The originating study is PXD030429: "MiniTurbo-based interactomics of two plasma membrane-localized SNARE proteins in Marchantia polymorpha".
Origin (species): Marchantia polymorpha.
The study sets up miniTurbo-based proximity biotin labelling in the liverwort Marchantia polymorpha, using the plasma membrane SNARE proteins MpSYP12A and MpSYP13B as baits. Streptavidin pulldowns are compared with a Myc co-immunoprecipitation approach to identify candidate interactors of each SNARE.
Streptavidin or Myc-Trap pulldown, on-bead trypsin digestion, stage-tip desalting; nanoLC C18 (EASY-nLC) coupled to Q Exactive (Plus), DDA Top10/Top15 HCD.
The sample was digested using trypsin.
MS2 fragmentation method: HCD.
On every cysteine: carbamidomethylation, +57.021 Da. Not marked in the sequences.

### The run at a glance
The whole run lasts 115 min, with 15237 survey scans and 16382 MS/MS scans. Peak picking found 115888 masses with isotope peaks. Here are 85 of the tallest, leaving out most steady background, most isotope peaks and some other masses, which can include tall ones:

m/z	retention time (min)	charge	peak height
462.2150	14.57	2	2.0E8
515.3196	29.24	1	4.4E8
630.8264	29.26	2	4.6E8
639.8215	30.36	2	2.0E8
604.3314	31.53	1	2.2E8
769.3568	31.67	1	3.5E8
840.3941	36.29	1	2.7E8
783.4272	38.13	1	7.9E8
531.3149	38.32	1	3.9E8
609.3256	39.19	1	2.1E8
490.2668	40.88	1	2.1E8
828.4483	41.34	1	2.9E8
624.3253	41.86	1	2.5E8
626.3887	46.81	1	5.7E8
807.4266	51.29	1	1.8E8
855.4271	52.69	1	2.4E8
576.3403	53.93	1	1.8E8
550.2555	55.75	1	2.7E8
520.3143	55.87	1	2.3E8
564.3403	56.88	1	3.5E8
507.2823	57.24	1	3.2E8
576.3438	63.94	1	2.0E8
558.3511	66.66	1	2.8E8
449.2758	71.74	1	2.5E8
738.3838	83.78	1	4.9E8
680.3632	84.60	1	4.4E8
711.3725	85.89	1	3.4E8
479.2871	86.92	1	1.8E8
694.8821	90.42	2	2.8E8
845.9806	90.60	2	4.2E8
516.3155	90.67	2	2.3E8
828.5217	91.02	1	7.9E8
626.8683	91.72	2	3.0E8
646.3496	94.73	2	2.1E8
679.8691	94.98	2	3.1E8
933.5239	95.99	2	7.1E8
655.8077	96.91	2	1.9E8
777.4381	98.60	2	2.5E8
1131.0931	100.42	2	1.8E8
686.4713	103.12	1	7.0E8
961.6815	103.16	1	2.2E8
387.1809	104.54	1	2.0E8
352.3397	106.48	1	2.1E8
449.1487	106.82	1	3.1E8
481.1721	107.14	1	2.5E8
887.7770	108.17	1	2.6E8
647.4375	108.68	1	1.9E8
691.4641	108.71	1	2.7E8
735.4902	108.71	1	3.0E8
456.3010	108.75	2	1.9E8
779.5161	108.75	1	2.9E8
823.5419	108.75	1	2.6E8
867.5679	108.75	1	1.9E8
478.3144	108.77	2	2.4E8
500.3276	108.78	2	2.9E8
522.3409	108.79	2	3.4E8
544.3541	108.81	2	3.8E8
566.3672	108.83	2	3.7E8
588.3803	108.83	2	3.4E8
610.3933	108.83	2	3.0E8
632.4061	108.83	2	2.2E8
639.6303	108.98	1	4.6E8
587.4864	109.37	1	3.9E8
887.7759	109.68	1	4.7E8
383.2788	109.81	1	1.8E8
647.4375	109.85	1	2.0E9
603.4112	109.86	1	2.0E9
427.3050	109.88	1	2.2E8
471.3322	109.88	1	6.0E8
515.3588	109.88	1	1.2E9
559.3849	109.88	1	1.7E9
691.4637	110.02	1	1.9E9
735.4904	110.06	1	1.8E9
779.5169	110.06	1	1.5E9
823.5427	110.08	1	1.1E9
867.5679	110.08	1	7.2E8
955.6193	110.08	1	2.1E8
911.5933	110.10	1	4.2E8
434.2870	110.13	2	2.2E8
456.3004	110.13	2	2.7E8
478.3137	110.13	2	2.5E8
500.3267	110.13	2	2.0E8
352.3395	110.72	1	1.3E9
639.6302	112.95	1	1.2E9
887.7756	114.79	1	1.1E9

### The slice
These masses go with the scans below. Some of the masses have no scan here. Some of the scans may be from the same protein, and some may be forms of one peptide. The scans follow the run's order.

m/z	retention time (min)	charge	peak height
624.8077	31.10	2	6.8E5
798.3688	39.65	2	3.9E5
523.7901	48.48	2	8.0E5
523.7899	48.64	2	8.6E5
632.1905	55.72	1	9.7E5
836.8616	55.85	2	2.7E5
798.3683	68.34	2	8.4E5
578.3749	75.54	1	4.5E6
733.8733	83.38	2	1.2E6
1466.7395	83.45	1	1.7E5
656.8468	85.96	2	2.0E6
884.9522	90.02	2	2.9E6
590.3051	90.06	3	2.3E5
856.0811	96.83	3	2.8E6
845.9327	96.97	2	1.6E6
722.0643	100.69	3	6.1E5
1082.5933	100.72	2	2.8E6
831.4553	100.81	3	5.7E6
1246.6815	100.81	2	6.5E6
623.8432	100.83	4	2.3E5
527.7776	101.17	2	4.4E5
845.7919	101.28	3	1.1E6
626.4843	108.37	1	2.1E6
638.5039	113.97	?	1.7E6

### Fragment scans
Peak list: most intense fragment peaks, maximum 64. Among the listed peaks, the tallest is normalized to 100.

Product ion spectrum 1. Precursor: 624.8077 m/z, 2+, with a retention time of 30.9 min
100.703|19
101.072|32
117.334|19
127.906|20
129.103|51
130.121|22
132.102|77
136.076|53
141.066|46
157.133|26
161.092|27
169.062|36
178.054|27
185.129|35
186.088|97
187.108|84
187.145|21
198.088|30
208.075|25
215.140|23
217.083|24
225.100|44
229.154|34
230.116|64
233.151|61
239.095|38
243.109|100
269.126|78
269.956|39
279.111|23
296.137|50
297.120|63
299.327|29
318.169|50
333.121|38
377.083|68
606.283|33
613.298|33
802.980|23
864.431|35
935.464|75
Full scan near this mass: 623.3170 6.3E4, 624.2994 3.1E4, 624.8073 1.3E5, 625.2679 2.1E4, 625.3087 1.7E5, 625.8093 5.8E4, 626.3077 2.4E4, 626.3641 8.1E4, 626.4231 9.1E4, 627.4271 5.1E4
Peak assignments: y1 (132.102) | b2-NH3 (169.062) | b2 (186.088) | y2-H2O (215.140) | b3-H2O (225.100) | AAS internal (230.116) | y2 (233.151) | b3 (243.109) | b4-H2O (296.137) | b4-NH3 (297.120) | y8 (864.431) | y9 (935.464)
Matches:
- ANGAASKVDSDTL | very strong, 99%

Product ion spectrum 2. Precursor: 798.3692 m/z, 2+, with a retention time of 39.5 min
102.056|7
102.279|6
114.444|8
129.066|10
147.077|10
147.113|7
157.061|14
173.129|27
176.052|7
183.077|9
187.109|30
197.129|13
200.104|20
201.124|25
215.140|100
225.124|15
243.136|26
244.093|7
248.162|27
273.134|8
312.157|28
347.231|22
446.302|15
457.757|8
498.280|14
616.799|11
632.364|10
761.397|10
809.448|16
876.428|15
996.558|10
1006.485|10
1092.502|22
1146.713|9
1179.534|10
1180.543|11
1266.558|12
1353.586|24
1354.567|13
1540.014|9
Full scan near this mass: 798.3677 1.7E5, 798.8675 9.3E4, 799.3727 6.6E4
Peak assignments: a1 (102.056) | y1 (147.113) | IS-CO internal (173.129) | IS internal (201.124) | a2 (215.140) | b2-H2O (225.124) | b2 (243.136) | y2 (248.162) | b3-H2O (312.157) | y3 (347.231) | y4 (446.302) | y6 (632.364) | y7 (761.397) | y8 (876.428) | y10 (1092.502) | y11 (1179.534) | y11 M+1 (1180.543) | y12 (1266.558) | y13 (1353.586)
Matches:
- EISSSSEDEADVVTK | very strong, 99%

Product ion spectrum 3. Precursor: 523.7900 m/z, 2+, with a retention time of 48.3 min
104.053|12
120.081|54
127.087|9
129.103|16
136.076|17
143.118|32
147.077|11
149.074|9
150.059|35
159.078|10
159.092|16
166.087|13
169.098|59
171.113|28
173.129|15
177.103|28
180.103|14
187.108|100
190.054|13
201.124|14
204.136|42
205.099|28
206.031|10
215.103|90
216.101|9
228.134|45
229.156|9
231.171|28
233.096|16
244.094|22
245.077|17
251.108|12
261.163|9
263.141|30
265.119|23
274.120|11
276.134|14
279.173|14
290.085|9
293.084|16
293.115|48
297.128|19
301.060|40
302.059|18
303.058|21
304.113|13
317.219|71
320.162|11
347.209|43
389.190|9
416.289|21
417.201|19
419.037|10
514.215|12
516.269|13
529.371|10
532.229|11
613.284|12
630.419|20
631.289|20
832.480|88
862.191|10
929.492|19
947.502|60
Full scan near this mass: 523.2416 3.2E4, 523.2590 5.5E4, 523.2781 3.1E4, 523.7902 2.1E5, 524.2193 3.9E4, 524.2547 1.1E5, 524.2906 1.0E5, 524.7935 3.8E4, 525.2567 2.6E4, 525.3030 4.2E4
Peak assignments: y1-H2O (129.103) | a2 (187.108) | y2 (204.136) | b2 (215.103) | SDT internal (304.113) | y3 (317.219) | y4 (416.289) | SDTL internal (417.201) | y5 (529.371) | b6-H2O (613.284) | y6 (630.419) | b6 (631.289) | y8 (832.480) | y9-H2O (929.492) | y9 (947.502)
Matches:
- VDSDTLVLGK | very strong, 99%

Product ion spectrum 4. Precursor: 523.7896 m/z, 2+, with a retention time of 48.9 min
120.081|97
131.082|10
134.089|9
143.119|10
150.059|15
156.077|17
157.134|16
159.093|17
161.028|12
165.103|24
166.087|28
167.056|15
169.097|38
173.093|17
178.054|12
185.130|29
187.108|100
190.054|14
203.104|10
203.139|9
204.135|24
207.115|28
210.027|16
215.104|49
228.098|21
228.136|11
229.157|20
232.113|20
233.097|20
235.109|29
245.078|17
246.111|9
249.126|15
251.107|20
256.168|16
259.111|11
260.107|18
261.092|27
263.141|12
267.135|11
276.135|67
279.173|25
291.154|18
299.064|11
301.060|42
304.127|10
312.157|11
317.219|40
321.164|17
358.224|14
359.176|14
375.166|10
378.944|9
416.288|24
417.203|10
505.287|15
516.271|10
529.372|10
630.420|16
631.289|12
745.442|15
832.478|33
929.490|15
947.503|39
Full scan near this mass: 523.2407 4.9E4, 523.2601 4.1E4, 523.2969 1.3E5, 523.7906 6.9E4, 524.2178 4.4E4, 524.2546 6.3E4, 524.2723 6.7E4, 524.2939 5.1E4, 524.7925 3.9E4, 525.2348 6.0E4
Same precursor as scan 3. Recurring here: that scan's b6, y2, y3, y4, y5, y6, y8 and y9.
Peak assignments: a2 (187.108) | y2 (204.135) | b2 (215.104) | y3 (317.219) | y4 (416.288) | y5 (529.372) | y6 (630.420) | b6 (631.289) | y7 (745.442) | y8 (832.478) | y9-H2O (929.490) | y9 (947.503)
Matches:
- VDSDTLVLGK | very strong, 99%

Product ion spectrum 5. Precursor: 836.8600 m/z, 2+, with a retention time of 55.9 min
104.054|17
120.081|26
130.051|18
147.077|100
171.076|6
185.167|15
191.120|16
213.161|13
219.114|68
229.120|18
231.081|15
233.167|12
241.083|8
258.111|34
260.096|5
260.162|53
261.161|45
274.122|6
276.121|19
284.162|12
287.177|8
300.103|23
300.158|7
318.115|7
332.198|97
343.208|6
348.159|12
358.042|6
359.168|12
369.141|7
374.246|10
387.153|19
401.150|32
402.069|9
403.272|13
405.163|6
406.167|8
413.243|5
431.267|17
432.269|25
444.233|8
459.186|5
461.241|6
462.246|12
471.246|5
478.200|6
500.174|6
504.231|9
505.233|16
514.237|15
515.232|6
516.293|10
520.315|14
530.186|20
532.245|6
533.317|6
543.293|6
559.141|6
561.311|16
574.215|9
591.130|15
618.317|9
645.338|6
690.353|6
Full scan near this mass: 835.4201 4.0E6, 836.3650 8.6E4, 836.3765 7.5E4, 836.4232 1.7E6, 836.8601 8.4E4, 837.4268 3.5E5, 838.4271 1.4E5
Peak assignments: nothing assigned
Matches: no confident match

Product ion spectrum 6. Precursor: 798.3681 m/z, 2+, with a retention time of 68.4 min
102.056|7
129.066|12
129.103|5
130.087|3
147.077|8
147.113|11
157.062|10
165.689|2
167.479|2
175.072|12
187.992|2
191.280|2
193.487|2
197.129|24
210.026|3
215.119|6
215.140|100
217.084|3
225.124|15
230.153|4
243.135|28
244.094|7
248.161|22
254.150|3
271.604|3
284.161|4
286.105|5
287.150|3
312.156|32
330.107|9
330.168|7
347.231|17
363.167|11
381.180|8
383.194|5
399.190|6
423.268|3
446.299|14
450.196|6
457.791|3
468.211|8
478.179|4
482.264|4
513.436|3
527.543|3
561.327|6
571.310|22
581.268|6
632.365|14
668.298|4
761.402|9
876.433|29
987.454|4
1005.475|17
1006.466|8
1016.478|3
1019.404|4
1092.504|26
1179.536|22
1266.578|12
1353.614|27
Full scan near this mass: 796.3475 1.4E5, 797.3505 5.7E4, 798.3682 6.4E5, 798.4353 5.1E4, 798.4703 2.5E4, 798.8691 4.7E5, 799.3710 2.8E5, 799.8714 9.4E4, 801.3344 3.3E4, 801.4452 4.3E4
Same precursor as scan 2, but 29 min later. The peaks in common include scan 2's y4, y6, y7, y8, y10, y11, y12 and y13.
Peak assignments: a1 (102.056) | y1-H2O (129.103) | y1-NH3 (130.087) | SS-CO internal (147.077) | y1 (147.113) | SS-H2O internal (157.062) | SS internal (175.072) | a2 (215.140) | SE internal (217.084) | b2-H2O (225.124) | y2-H2O (230.153) | b2 (243.135) | y2 (248.161) | b3-H2O (312.156) | b3 (330.168) | y3 (347.231) | b4-H2O (399.190) | y4 (446.299) | y5 (561.327) | y11-H2O(2+) (581.268) | y6 (632.365) | y13-H2O(2+) (668.298) | y7 (761.402) | y8 (876.433) | y9-H2O (987.454) | y9 (1005.475) | y10 (1092.504) | y11 (1179.536) | y12 (1266.578) | y13 (1353.614)
Matches:
- EISSSSEDEADVVTK | very strong, 99%

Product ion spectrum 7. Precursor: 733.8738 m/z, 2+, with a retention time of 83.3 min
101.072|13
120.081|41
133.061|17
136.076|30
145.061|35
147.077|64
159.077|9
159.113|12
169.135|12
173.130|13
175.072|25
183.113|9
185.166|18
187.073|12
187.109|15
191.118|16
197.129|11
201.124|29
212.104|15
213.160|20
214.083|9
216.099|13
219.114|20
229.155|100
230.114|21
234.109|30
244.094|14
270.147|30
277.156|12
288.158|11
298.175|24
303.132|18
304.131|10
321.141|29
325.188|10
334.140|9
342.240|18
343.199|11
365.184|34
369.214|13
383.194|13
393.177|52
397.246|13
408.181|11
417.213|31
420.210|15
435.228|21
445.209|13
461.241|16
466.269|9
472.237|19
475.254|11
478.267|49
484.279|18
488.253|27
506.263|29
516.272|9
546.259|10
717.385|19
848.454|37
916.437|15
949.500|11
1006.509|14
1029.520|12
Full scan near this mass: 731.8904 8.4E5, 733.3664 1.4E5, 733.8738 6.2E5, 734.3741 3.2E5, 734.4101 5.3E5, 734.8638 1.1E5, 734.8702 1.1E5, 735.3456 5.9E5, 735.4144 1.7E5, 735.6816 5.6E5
Peak assignments: imm(F) (120.081) | y2 (147.077) | a2 (173.130) | b2-H2O (183.113) | b2 (201.124) | y3-H2O (216.099) | y3 (234.109) | b3-H2O (270.147) | b3 (288.158) | PSI internal (298.175) | y4-H2O (303.132) | y4 (321.141) | b4-H2O (369.214) | PSIV internal (397.246) | y5 (420.210) | PSIVS internal (484.279) | b5 (516.272) | y8 (717.385) | b9-H2O (916.437) | b10-H2O (1029.520)
Matches:
- VTSVEFSPSIVSSGA | very strong, 99%

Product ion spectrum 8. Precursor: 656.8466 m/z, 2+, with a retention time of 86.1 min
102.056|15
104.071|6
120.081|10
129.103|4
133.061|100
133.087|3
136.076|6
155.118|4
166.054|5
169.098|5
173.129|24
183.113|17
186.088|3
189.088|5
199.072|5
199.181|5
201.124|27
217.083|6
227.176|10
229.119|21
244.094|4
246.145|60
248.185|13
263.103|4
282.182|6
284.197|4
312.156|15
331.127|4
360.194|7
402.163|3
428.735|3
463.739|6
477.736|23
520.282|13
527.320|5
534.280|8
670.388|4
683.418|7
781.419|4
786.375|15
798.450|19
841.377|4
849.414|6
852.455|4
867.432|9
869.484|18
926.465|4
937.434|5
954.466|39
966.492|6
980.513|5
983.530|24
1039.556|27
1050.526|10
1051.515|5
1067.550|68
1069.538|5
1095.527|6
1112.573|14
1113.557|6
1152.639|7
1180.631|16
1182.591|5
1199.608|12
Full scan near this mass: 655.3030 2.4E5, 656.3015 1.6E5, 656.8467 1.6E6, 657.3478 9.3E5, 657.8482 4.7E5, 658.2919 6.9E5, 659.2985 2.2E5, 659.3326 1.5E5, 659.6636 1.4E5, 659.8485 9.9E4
Peak assignments: imm(E) (102.056) | y1 (133.061) | PA internal (169.098) | a2 (173.129) | b2-H2O (183.113) | NA internal (186.088) | SE-CO internal (189.088) | SE-H2O internal (199.072) | IL-CO internal (199.181) | b2 (201.124) | SE internal (217.083) | IL internal (227.176) | y2-NH3 (229.119) | EN internal (244.094) | y2 (246.145) | PAI internal (282.182) | b3-H2O (312.156) | SEN internal (331.127) | SENA internal (402.163) | b9(2+) (477.736) | y5 (527.320) | b10(2+) (534.280) | y6 (683.418) | y7-NH3 (781.419) | b7 (786.375) | y7 (798.450) | y8-NH3 (852.455) | y8 (869.484) | a9 (926.465) | b9-NH3 (937.434) | b9 (954.466) | y9 (983.530) | a10 (1039.556) | b10-NH3 (1050.526) | b10 (1067.550) | y10 (1112.573) | a11 (1152.639) | b11 (1180.631) | y11 (1199.608)
Matches:
- LSENADRPAILN | very strong, 99%

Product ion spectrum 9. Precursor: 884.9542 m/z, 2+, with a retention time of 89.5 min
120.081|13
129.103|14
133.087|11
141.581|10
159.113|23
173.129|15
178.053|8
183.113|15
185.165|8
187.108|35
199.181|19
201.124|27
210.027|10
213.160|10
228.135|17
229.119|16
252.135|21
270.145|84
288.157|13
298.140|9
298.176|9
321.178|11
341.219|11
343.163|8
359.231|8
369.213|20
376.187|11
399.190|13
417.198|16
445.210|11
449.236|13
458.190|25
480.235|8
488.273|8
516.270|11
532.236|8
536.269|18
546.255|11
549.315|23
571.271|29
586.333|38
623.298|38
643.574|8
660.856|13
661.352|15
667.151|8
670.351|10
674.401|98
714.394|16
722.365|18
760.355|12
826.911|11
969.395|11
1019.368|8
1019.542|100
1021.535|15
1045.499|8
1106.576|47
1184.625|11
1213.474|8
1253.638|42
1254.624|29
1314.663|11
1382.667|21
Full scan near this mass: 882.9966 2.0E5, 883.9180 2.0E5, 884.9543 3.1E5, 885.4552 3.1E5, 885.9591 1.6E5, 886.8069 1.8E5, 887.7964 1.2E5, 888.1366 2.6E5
Compared with scan 7, the neutral mass is about 302.16 Da heavier. Shared peaks include that scan's b2, b3 and b5. Shifted by that mass: that scan's y2 to 449.236 (y5 here), y3 to 536.269 (y6 here), y4 to 623.298 (y7 here), y5 to 722.365 (y8 here), y8 to 1019.542 (y11 here).
Peak assignments: imm(F) (120.081) | y1-H2O (129.103) | SV-CO internal (159.113) | a2 (173.129) | b2-H2O (183.113) | IV-CO internal (185.165) | SV internal (187.108) | b2 (201.124) | IV internal (213.160) | VE internal (229.119) | b3-H2O (270.145) | b3 (288.157) | PSI internal (298.176) | y3 (321.178) | b4-H2O (369.213) | VEF internal (376.187) | TSVE internal (417.198) | y5 (449.236) | a5 (488.273) | b5 (516.270) | y6 (536.269) | y7 (623.298) | y8 (722.365) | y17-NH3(2+) (826.911) | y11 (1019.542) | y12 (1106.576) | y13 (1253.638) | y14 (1382.667)
Matches:
- VTSVEFSPSIVSSGASSK | very strong, 99%

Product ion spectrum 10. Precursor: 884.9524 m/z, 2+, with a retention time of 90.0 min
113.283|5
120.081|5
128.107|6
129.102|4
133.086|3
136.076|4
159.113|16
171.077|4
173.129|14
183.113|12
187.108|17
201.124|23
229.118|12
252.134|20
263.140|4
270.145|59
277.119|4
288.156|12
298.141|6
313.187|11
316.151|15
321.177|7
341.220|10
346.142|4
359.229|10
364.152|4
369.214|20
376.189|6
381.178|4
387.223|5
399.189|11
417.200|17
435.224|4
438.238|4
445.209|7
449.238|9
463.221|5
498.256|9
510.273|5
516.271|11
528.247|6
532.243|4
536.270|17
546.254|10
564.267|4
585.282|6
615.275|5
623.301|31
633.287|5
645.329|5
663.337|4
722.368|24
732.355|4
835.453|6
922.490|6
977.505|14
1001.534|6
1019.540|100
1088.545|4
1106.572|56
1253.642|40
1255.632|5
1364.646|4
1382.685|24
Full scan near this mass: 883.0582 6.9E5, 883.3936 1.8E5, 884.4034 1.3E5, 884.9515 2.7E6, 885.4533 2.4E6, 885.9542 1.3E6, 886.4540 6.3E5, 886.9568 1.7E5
The same precursor as scan 9. The peaks in common include scan 9's y5, y6, y7, y8, y11, y12, y13 and y14.
Peak assignments: imm(F) (120.081) | y1-H2O (129.102) | SV-CO internal (159.113) | a2 (173.129) | b2-H2O (183.113) | SV internal (187.108) | b2 (201.124) | VE internal (229.118) | b3-H2O (270.145) | EF internal (277.119) | b3 (288.156) | SVE-H2O internal (298.141) | SVE internal (316.151) | y3 (321.177) | EFS-H2O internal (346.142) | a4 (359.229) | EFS internal (364.152) | b4-H2O (369.214) | VEF internal (376.189) | b4 (387.223) | TSVE internal (417.200) | y5 (449.238) | SVEF internal (463.221) | b5-H2O (498.256) | y11(2+) (510.273) | b5 (516.271) | y6 (536.270) | y7 (623.301) | b6-H2O (645.329) | b6 (663.337) | y8 (722.368) | b7-H2O (732.355) | y9 (835.453) | y10 (922.490) | y11-H2O (1001.534) | y11 (1019.540) | y12 (1106.572) | y13 (1253.642) | y14 (1382.685)
Matches:
- VTSVEFSPSIVSSGASSK | very strong, 99%

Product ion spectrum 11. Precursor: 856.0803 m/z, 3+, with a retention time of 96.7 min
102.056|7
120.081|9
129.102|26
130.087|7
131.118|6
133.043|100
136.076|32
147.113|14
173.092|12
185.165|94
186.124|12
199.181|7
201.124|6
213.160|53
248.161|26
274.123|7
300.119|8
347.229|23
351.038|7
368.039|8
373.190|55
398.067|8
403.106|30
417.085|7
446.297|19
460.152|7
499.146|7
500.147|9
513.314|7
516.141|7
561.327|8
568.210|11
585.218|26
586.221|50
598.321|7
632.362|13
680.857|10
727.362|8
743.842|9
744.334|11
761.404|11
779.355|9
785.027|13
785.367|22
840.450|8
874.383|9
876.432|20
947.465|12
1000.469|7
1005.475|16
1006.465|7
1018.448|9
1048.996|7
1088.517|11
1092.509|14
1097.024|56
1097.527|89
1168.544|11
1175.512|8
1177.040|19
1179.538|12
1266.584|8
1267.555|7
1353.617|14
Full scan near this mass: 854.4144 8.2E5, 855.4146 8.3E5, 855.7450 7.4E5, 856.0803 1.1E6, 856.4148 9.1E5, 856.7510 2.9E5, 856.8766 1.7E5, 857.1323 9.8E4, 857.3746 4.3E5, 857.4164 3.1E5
Peak assignments: imm(E) (102.056) | y1-H2O (129.102) | y1-NH3 (130.087) | imm(C(cam)) (133.043) | y1 (147.113) | a2 (185.165) | GK internal (186.124) | IS internal (201.124) | b2 (213.160) | y2 (248.161) | IC internal (274.123) | PSD internal (300.119) | y3 (347.229) | b3 (373.190) | y4 (446.297) | CPSD internal (460.152) | y5 (561.327) | PSDLGK internal (598.321) | y6 (632.362) | y7 (761.404) | y22(3+) (785.027) | y22(3+) M+1 (785.367) | y8 (876.432) | y18(2+) (947.465) | y9 (1005.475) | y21-NH3(2+) (1088.517) | y10 (1092.509) | y21(2+) (1097.024) | y21(2+) M+1 (1097.527) | y22(2+) (1177.040) | y11 (1179.538)
Matches:
- VICPSDLGKEISSSSEDEADVVTK at M+1 | very strong, 99%

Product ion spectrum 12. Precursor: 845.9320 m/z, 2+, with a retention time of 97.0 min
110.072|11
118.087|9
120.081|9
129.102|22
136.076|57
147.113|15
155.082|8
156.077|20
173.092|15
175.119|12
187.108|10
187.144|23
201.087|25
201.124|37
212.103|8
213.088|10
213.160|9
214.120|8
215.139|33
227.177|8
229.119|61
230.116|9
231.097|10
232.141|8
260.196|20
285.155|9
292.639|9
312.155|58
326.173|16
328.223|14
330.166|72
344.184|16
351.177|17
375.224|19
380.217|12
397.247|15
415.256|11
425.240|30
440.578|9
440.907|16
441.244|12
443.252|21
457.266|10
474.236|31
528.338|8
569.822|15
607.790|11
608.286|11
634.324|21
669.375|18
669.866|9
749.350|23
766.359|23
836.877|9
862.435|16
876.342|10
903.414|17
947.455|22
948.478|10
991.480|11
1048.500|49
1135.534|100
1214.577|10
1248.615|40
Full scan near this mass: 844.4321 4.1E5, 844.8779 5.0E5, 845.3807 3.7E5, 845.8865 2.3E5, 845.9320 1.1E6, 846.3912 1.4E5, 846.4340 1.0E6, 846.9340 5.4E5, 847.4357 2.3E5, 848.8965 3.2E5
Peak assignments: y1-H2O (129.102) | y1 (147.113) | TL-CO internal (187.144) | a2 (201.124) | ET-H2O internal (213.088) | TL internal (215.139) | LL internal (227.177) | b2 (229.119) | ET internal (231.097) | y2 (260.196) | b3-H2O (312.155) | ETL-H2O internal (326.173) | TLL internal (328.223) | b3 (330.166) | ETL internal (344.184) | y3 (375.224) | a4 (415.256) | b4-H2O (425.240) | b4 (443.252) | y4-NH3 (457.266) | y5 (634.324) | y6 (749.350) | y7 (862.435) | y8 (991.480) | y9 (1048.500) | y10 (1135.534) | y11 (1248.615)
Matches:
- VETLLSGEIDCVDLK | very strong, 99%

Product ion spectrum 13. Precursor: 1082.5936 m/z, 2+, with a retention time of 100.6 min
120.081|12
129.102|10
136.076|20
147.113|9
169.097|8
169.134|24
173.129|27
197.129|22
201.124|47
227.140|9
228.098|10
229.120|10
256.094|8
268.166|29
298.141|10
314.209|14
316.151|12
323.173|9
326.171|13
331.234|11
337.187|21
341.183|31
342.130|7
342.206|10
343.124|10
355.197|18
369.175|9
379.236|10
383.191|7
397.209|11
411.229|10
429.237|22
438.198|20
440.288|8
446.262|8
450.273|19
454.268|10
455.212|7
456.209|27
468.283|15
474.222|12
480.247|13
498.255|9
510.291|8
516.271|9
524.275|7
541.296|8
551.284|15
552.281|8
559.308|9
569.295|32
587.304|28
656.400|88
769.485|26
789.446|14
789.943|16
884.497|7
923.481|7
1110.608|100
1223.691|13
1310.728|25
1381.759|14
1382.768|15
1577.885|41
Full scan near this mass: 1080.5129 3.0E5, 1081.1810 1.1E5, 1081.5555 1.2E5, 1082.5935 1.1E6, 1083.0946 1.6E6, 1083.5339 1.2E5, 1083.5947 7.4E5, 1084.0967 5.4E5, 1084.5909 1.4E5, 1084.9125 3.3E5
Peak assignments: y1-H2O (129.102) | y1 (147.113) | AP internal (169.097) | PV-CO internal (169.134) | a2 (173.129) | PV internal (197.129) | b2 (201.124) | LD internal (229.120) | APV internal (268.166) | LDS-H2O internal (298.141) | b3 (314.209) | LDS internal (316.151) | DIP internal (326.171) | y3 (331.234) | PED internal (342.130) | LLD internal (342.206) | SAPV internal (355.197) | PLDA internal (397.209) | b4-H2O (411.229) | b4 (429.237) | y4 (446.262) | LPED internal (455.212) | PVASL internal (468.283) | b5-H2O (498.255) | PLDAL internal (510.291) | b5 (516.271) | a6 (559.308) | b6-H2O (569.295) | b6 (587.304) | y6 (656.400) | y7 (769.485) | y15(2+) (789.446) | y15(2+) M+1 (789.943) | b10-H2O (923.481) | y10 (1110.608) | y11 (1223.691) | y12 (1310.728) | y13 (1381.759) | y13 M+1 (1382.768) | y15 (1577.885)
Matches:
- SLLDSAPVASLPEDIPLDALK | very strong, 99%

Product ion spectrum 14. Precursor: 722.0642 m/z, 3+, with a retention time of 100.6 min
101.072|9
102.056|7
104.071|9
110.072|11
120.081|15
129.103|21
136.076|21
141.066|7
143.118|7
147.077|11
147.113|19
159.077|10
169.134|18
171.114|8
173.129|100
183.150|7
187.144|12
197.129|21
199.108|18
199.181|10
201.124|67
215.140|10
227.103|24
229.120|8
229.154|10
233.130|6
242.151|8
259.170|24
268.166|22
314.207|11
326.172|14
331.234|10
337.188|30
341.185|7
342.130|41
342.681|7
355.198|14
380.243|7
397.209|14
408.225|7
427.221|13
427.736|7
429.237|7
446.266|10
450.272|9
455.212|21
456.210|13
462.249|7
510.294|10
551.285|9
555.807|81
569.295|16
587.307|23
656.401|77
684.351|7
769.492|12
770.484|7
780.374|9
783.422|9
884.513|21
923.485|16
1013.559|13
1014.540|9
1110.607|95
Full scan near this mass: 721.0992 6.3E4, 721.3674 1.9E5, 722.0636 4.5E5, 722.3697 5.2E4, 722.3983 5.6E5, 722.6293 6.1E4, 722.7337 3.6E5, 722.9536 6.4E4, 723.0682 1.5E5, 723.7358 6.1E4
Same neutral mass as scan 13, at another charge and at about the same time. Recurring here: that scan's b4, b6, y1, y3, y4, y6, y7 and y10.
Peak assignments: imm(E) (102.056) | y1-H2O (129.103) | SA-H2O internal (141.066) | VA-CO internal (143.118) | y1 (147.113) | SA internal (159.077) | PV-CO internal (169.134) | VA internal (171.114) | a2 (173.129) | PV internal (197.129) | PE-CO internal (199.108) | b2 (201.124) | PE internal (227.103) | LD internal (229.120) | APV internal (268.166) | b3 (314.207) | DIP internal (326.172) | y3 (331.234) | PED internal (342.130) | SAPV internal (355.198) | PLDA internal (397.209) | SLPE internal (427.221) | b4 (429.237) | y4 (446.266) | LPED internal (455.212) | PLDAL internal (510.294) | y10(2+) (555.807) | b6-H2O (569.295) | b6 (587.307) | y6 (656.401) | b7 (684.351) | y7 (769.492) | b8 (783.422) | y8 (884.513) | b10-H2O (923.485) | y9 (1013.559) | y10 (1110.607)
Matches:
- SLLDSAPVASLPEDIPLDALK | very strong, 99%

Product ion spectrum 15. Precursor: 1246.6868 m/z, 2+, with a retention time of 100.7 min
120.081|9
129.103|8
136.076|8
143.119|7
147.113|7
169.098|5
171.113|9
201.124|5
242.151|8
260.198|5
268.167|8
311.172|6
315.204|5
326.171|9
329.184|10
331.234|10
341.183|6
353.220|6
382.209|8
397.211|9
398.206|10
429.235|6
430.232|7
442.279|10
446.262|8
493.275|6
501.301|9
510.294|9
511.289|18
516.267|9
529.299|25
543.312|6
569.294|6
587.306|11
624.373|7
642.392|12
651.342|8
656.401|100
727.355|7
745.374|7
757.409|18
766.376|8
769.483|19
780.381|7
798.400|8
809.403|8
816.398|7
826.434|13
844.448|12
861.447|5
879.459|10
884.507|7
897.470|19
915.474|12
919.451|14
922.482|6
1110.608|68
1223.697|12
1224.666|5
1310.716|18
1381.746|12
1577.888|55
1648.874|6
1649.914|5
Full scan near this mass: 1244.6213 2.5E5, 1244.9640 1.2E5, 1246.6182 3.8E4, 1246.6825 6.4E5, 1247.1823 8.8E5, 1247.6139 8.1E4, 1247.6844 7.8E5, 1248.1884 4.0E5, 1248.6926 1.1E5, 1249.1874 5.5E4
Relative to scan 13, this peptide measures about 328.19 Da heavier. Shared peaks include that scan's y4, y6, y7, y10, y11, y12, y13 and y15. Shifted by that mass: that scan's b2 to 529.299 (b6 here), b3 to 642.392 (b7 here), b4 to 757.409 (b8 here), b5 to 844.448 (b9 here), b6 to 915.474 (b10 here).
Peak assignments: y1-H2O (129.103) | a2 (143.119) | y1 (147.113) | AP internal (169.098) | b2 (171.113) | SL internal (201.124) | b3 (242.151) | y2 (260.198) | APV internal (268.167) | b4-H2O (311.172) | DIP internal (326.171) | b4 (329.184) | y3 (331.234) | PLDA internal (397.211) | b5-H2O (398.206) | y4-NH3 (429.235) | y4 (446.262) | a6 (501.301) | PLDAL internal (510.294) | b6-H2O (511.289) | b6 (529.299) | b7-H2O (624.373) | b7 (642.392) | y6 (656.401) | b8 (757.409) | y7 (769.483) | b9-H2O (826.434) | b9 (844.448) | y8 (884.507) | b10-H2O (897.470) | b10 (915.474) | y10 (1110.608) | y11 (1223.697) | y12 (1310.716) | y13 (1381.746) | y15 (1577.888)
Matches:
- AVASSLLDSAPVASLPEDIPLDALK | strong, 90%

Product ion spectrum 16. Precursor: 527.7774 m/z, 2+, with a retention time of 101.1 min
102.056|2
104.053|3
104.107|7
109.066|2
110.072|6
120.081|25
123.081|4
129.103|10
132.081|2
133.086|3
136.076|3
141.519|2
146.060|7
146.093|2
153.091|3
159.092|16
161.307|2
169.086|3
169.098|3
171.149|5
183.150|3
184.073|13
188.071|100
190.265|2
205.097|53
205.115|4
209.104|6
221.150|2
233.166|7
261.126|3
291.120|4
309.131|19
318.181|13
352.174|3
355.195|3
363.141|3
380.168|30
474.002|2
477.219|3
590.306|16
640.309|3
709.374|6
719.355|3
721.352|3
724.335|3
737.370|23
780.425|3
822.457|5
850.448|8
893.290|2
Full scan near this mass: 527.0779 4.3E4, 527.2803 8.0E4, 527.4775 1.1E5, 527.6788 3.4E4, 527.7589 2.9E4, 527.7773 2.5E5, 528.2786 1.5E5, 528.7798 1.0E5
Peak assignments: imm(H) (110.072) | imm(F) (120.081) | imm(W) (159.092) | AP internal (169.098) | y1 (205.097) | HA internal (209.104) | b3-H2O (291.120) | b3 (309.131) | y2 (318.181) | a4 (352.174) | b4-NH3 (363.141) | b4 (380.168) | b5 (477.219) | b6 (590.306) | a7 (709.374) | b7-H2O (719.355) | b7 (737.370) | a8 (822.457) | b8 (850.448)
Matches:
- NGHAPIFLW | very strong, 99%

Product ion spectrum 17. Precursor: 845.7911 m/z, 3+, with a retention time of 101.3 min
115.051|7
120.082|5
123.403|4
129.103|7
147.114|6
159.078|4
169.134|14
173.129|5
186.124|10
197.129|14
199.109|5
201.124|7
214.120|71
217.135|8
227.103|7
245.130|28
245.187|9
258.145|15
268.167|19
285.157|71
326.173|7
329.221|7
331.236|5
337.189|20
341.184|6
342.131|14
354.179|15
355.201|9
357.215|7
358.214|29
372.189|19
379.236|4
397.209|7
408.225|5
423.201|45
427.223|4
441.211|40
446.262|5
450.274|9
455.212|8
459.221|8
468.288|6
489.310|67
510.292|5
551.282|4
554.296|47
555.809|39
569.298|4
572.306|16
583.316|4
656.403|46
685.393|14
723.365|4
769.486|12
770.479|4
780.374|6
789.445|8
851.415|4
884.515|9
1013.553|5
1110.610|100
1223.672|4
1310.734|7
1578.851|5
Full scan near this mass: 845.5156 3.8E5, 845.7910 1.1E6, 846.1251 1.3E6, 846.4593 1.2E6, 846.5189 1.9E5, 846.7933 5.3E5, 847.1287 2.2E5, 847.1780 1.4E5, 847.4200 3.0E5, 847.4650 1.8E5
Relative to scan 15, the neutral mass is about 42.99 Da heavier. Shared peaks include that scan's y1, y3, y4, y6, y7, y8, y10 and y12. Shifted by that mass: that scan's b6 to 572.306, b7 to 685.393.
Peak assignments: b1 (115.051) | y1-H2O (129.103) | y1 (147.114) | AS internal (159.078) | PV-CO internal (169.134) | SL-CO internal (173.129) | a2 (186.124) | PV internal (197.129) | PE-CO internal (199.109) | SL internal (201.124) | b2 (214.120) | PE internal (227.103) | VAS internal (258.145) | APV internal (268.167) | b3 (285.157) | DIP internal (326.173) | y3 (331.236) | PED internal (342.131) | b4-H2O (354.179) | SAPV internal (355.201) | b4 (372.189) | PLDA internal (397.209) | SLPE internal (427.223) | b5-H2O (441.211) | y4 (446.262) | b5 (459.221) | PLDAL internal (510.292) | b6-H2O (554.296) | y10(2+) (555.809) | b6 (572.306) | y6 (656.403) | b7 (685.393) | y7 (769.486) | y15(2+) (789.445) | y8 (884.515) | y9 (1013.553) | y10 (1110.610) | y12 (1310.734)
Matches:
- [+43.0058]-AVASSLLDSAPVASLPEDIPLDALK | strong, 90%

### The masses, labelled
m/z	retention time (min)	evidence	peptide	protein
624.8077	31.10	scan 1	ANGAASKVDSDTL	Serine decarboxylase (A0A176VWP5)
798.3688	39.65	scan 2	EISSSSEDEADVVTK	Serine decarboxylase (A0A176VWP5)
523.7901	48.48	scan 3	VDSDTLVLGK	Serine decarboxylase (A0A176VWP5)
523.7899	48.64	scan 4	VDSDTLVLGK	Serine decarboxylase (A0A176VWP5)
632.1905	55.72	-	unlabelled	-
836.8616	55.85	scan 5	unlabelled	-
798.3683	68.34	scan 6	EISSSSEDEADVVTK	Serine decarboxylase (A0A176VWP5)
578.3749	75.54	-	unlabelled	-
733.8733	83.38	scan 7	VTSVEFSPSIVSSGA	Serine decarboxylase (A0A176VWP5)
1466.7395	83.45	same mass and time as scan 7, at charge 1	VTSVEFSPSIVSSGA	Serine decarboxylase (A0A176VWP5)
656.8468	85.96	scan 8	LSENADRPAILN	Serine decarboxylase (A0A176VWP5)
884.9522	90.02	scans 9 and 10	VTSVEFSPSIVSSGASSK	Serine decarboxylase (A0A176VWP5)
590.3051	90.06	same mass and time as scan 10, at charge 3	VTSVEFSPSIVSSGASSK	Serine decarboxylase (A0A176VWP5)
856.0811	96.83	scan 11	VICPSDLGKEISSSSEDEADVVTK at M+1	Serine decarboxylase (A0A176VWP5)
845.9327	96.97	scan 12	VETLLSGEIDCVDLK	Serine decarboxylase (A0A176VWP5)
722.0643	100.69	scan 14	SLLDSAPVASLPEDIPLDALK	Serine decarboxylase (A0A176VWP5)
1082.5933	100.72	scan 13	SLLDSAPVASLPEDIPLDALK	Serine decarboxylase (A0A176VWP5)
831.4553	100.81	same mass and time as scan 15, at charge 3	AVASSLLDSAPVASLPEDIPLDALK	Serine decarboxylase (A0A176VWP5)
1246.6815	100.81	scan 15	AVASSLLDSAPVASLPEDIPLDALK	Serine decarboxylase (A0A176VWP5)
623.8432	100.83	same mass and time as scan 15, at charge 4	AVASSLLDSAPVASLPEDIPLDALK	Serine decarboxylase (A0A176VWP5)
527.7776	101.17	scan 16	NGHAPIFLW	Serine decarboxylase (A0A176VWP5)
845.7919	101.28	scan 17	[+43.0058]-AVASSLLDSAPVASLPEDIPLDALK	Serine decarboxylase (A0A176VWP5)
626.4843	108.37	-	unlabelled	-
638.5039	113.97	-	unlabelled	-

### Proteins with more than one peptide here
- Scans 1, 2, 3, 4, 6, 7, 8, 9, 10, 11, 12, 13, 14, 15, 16 and 17: 11 peptides of Serine decarboxylase (AXG93_1420s1010, A0A176VWP5). These scans cover residues 2-19, 24-89, 245-259, 262-273 and 381-389 of its 523 residues.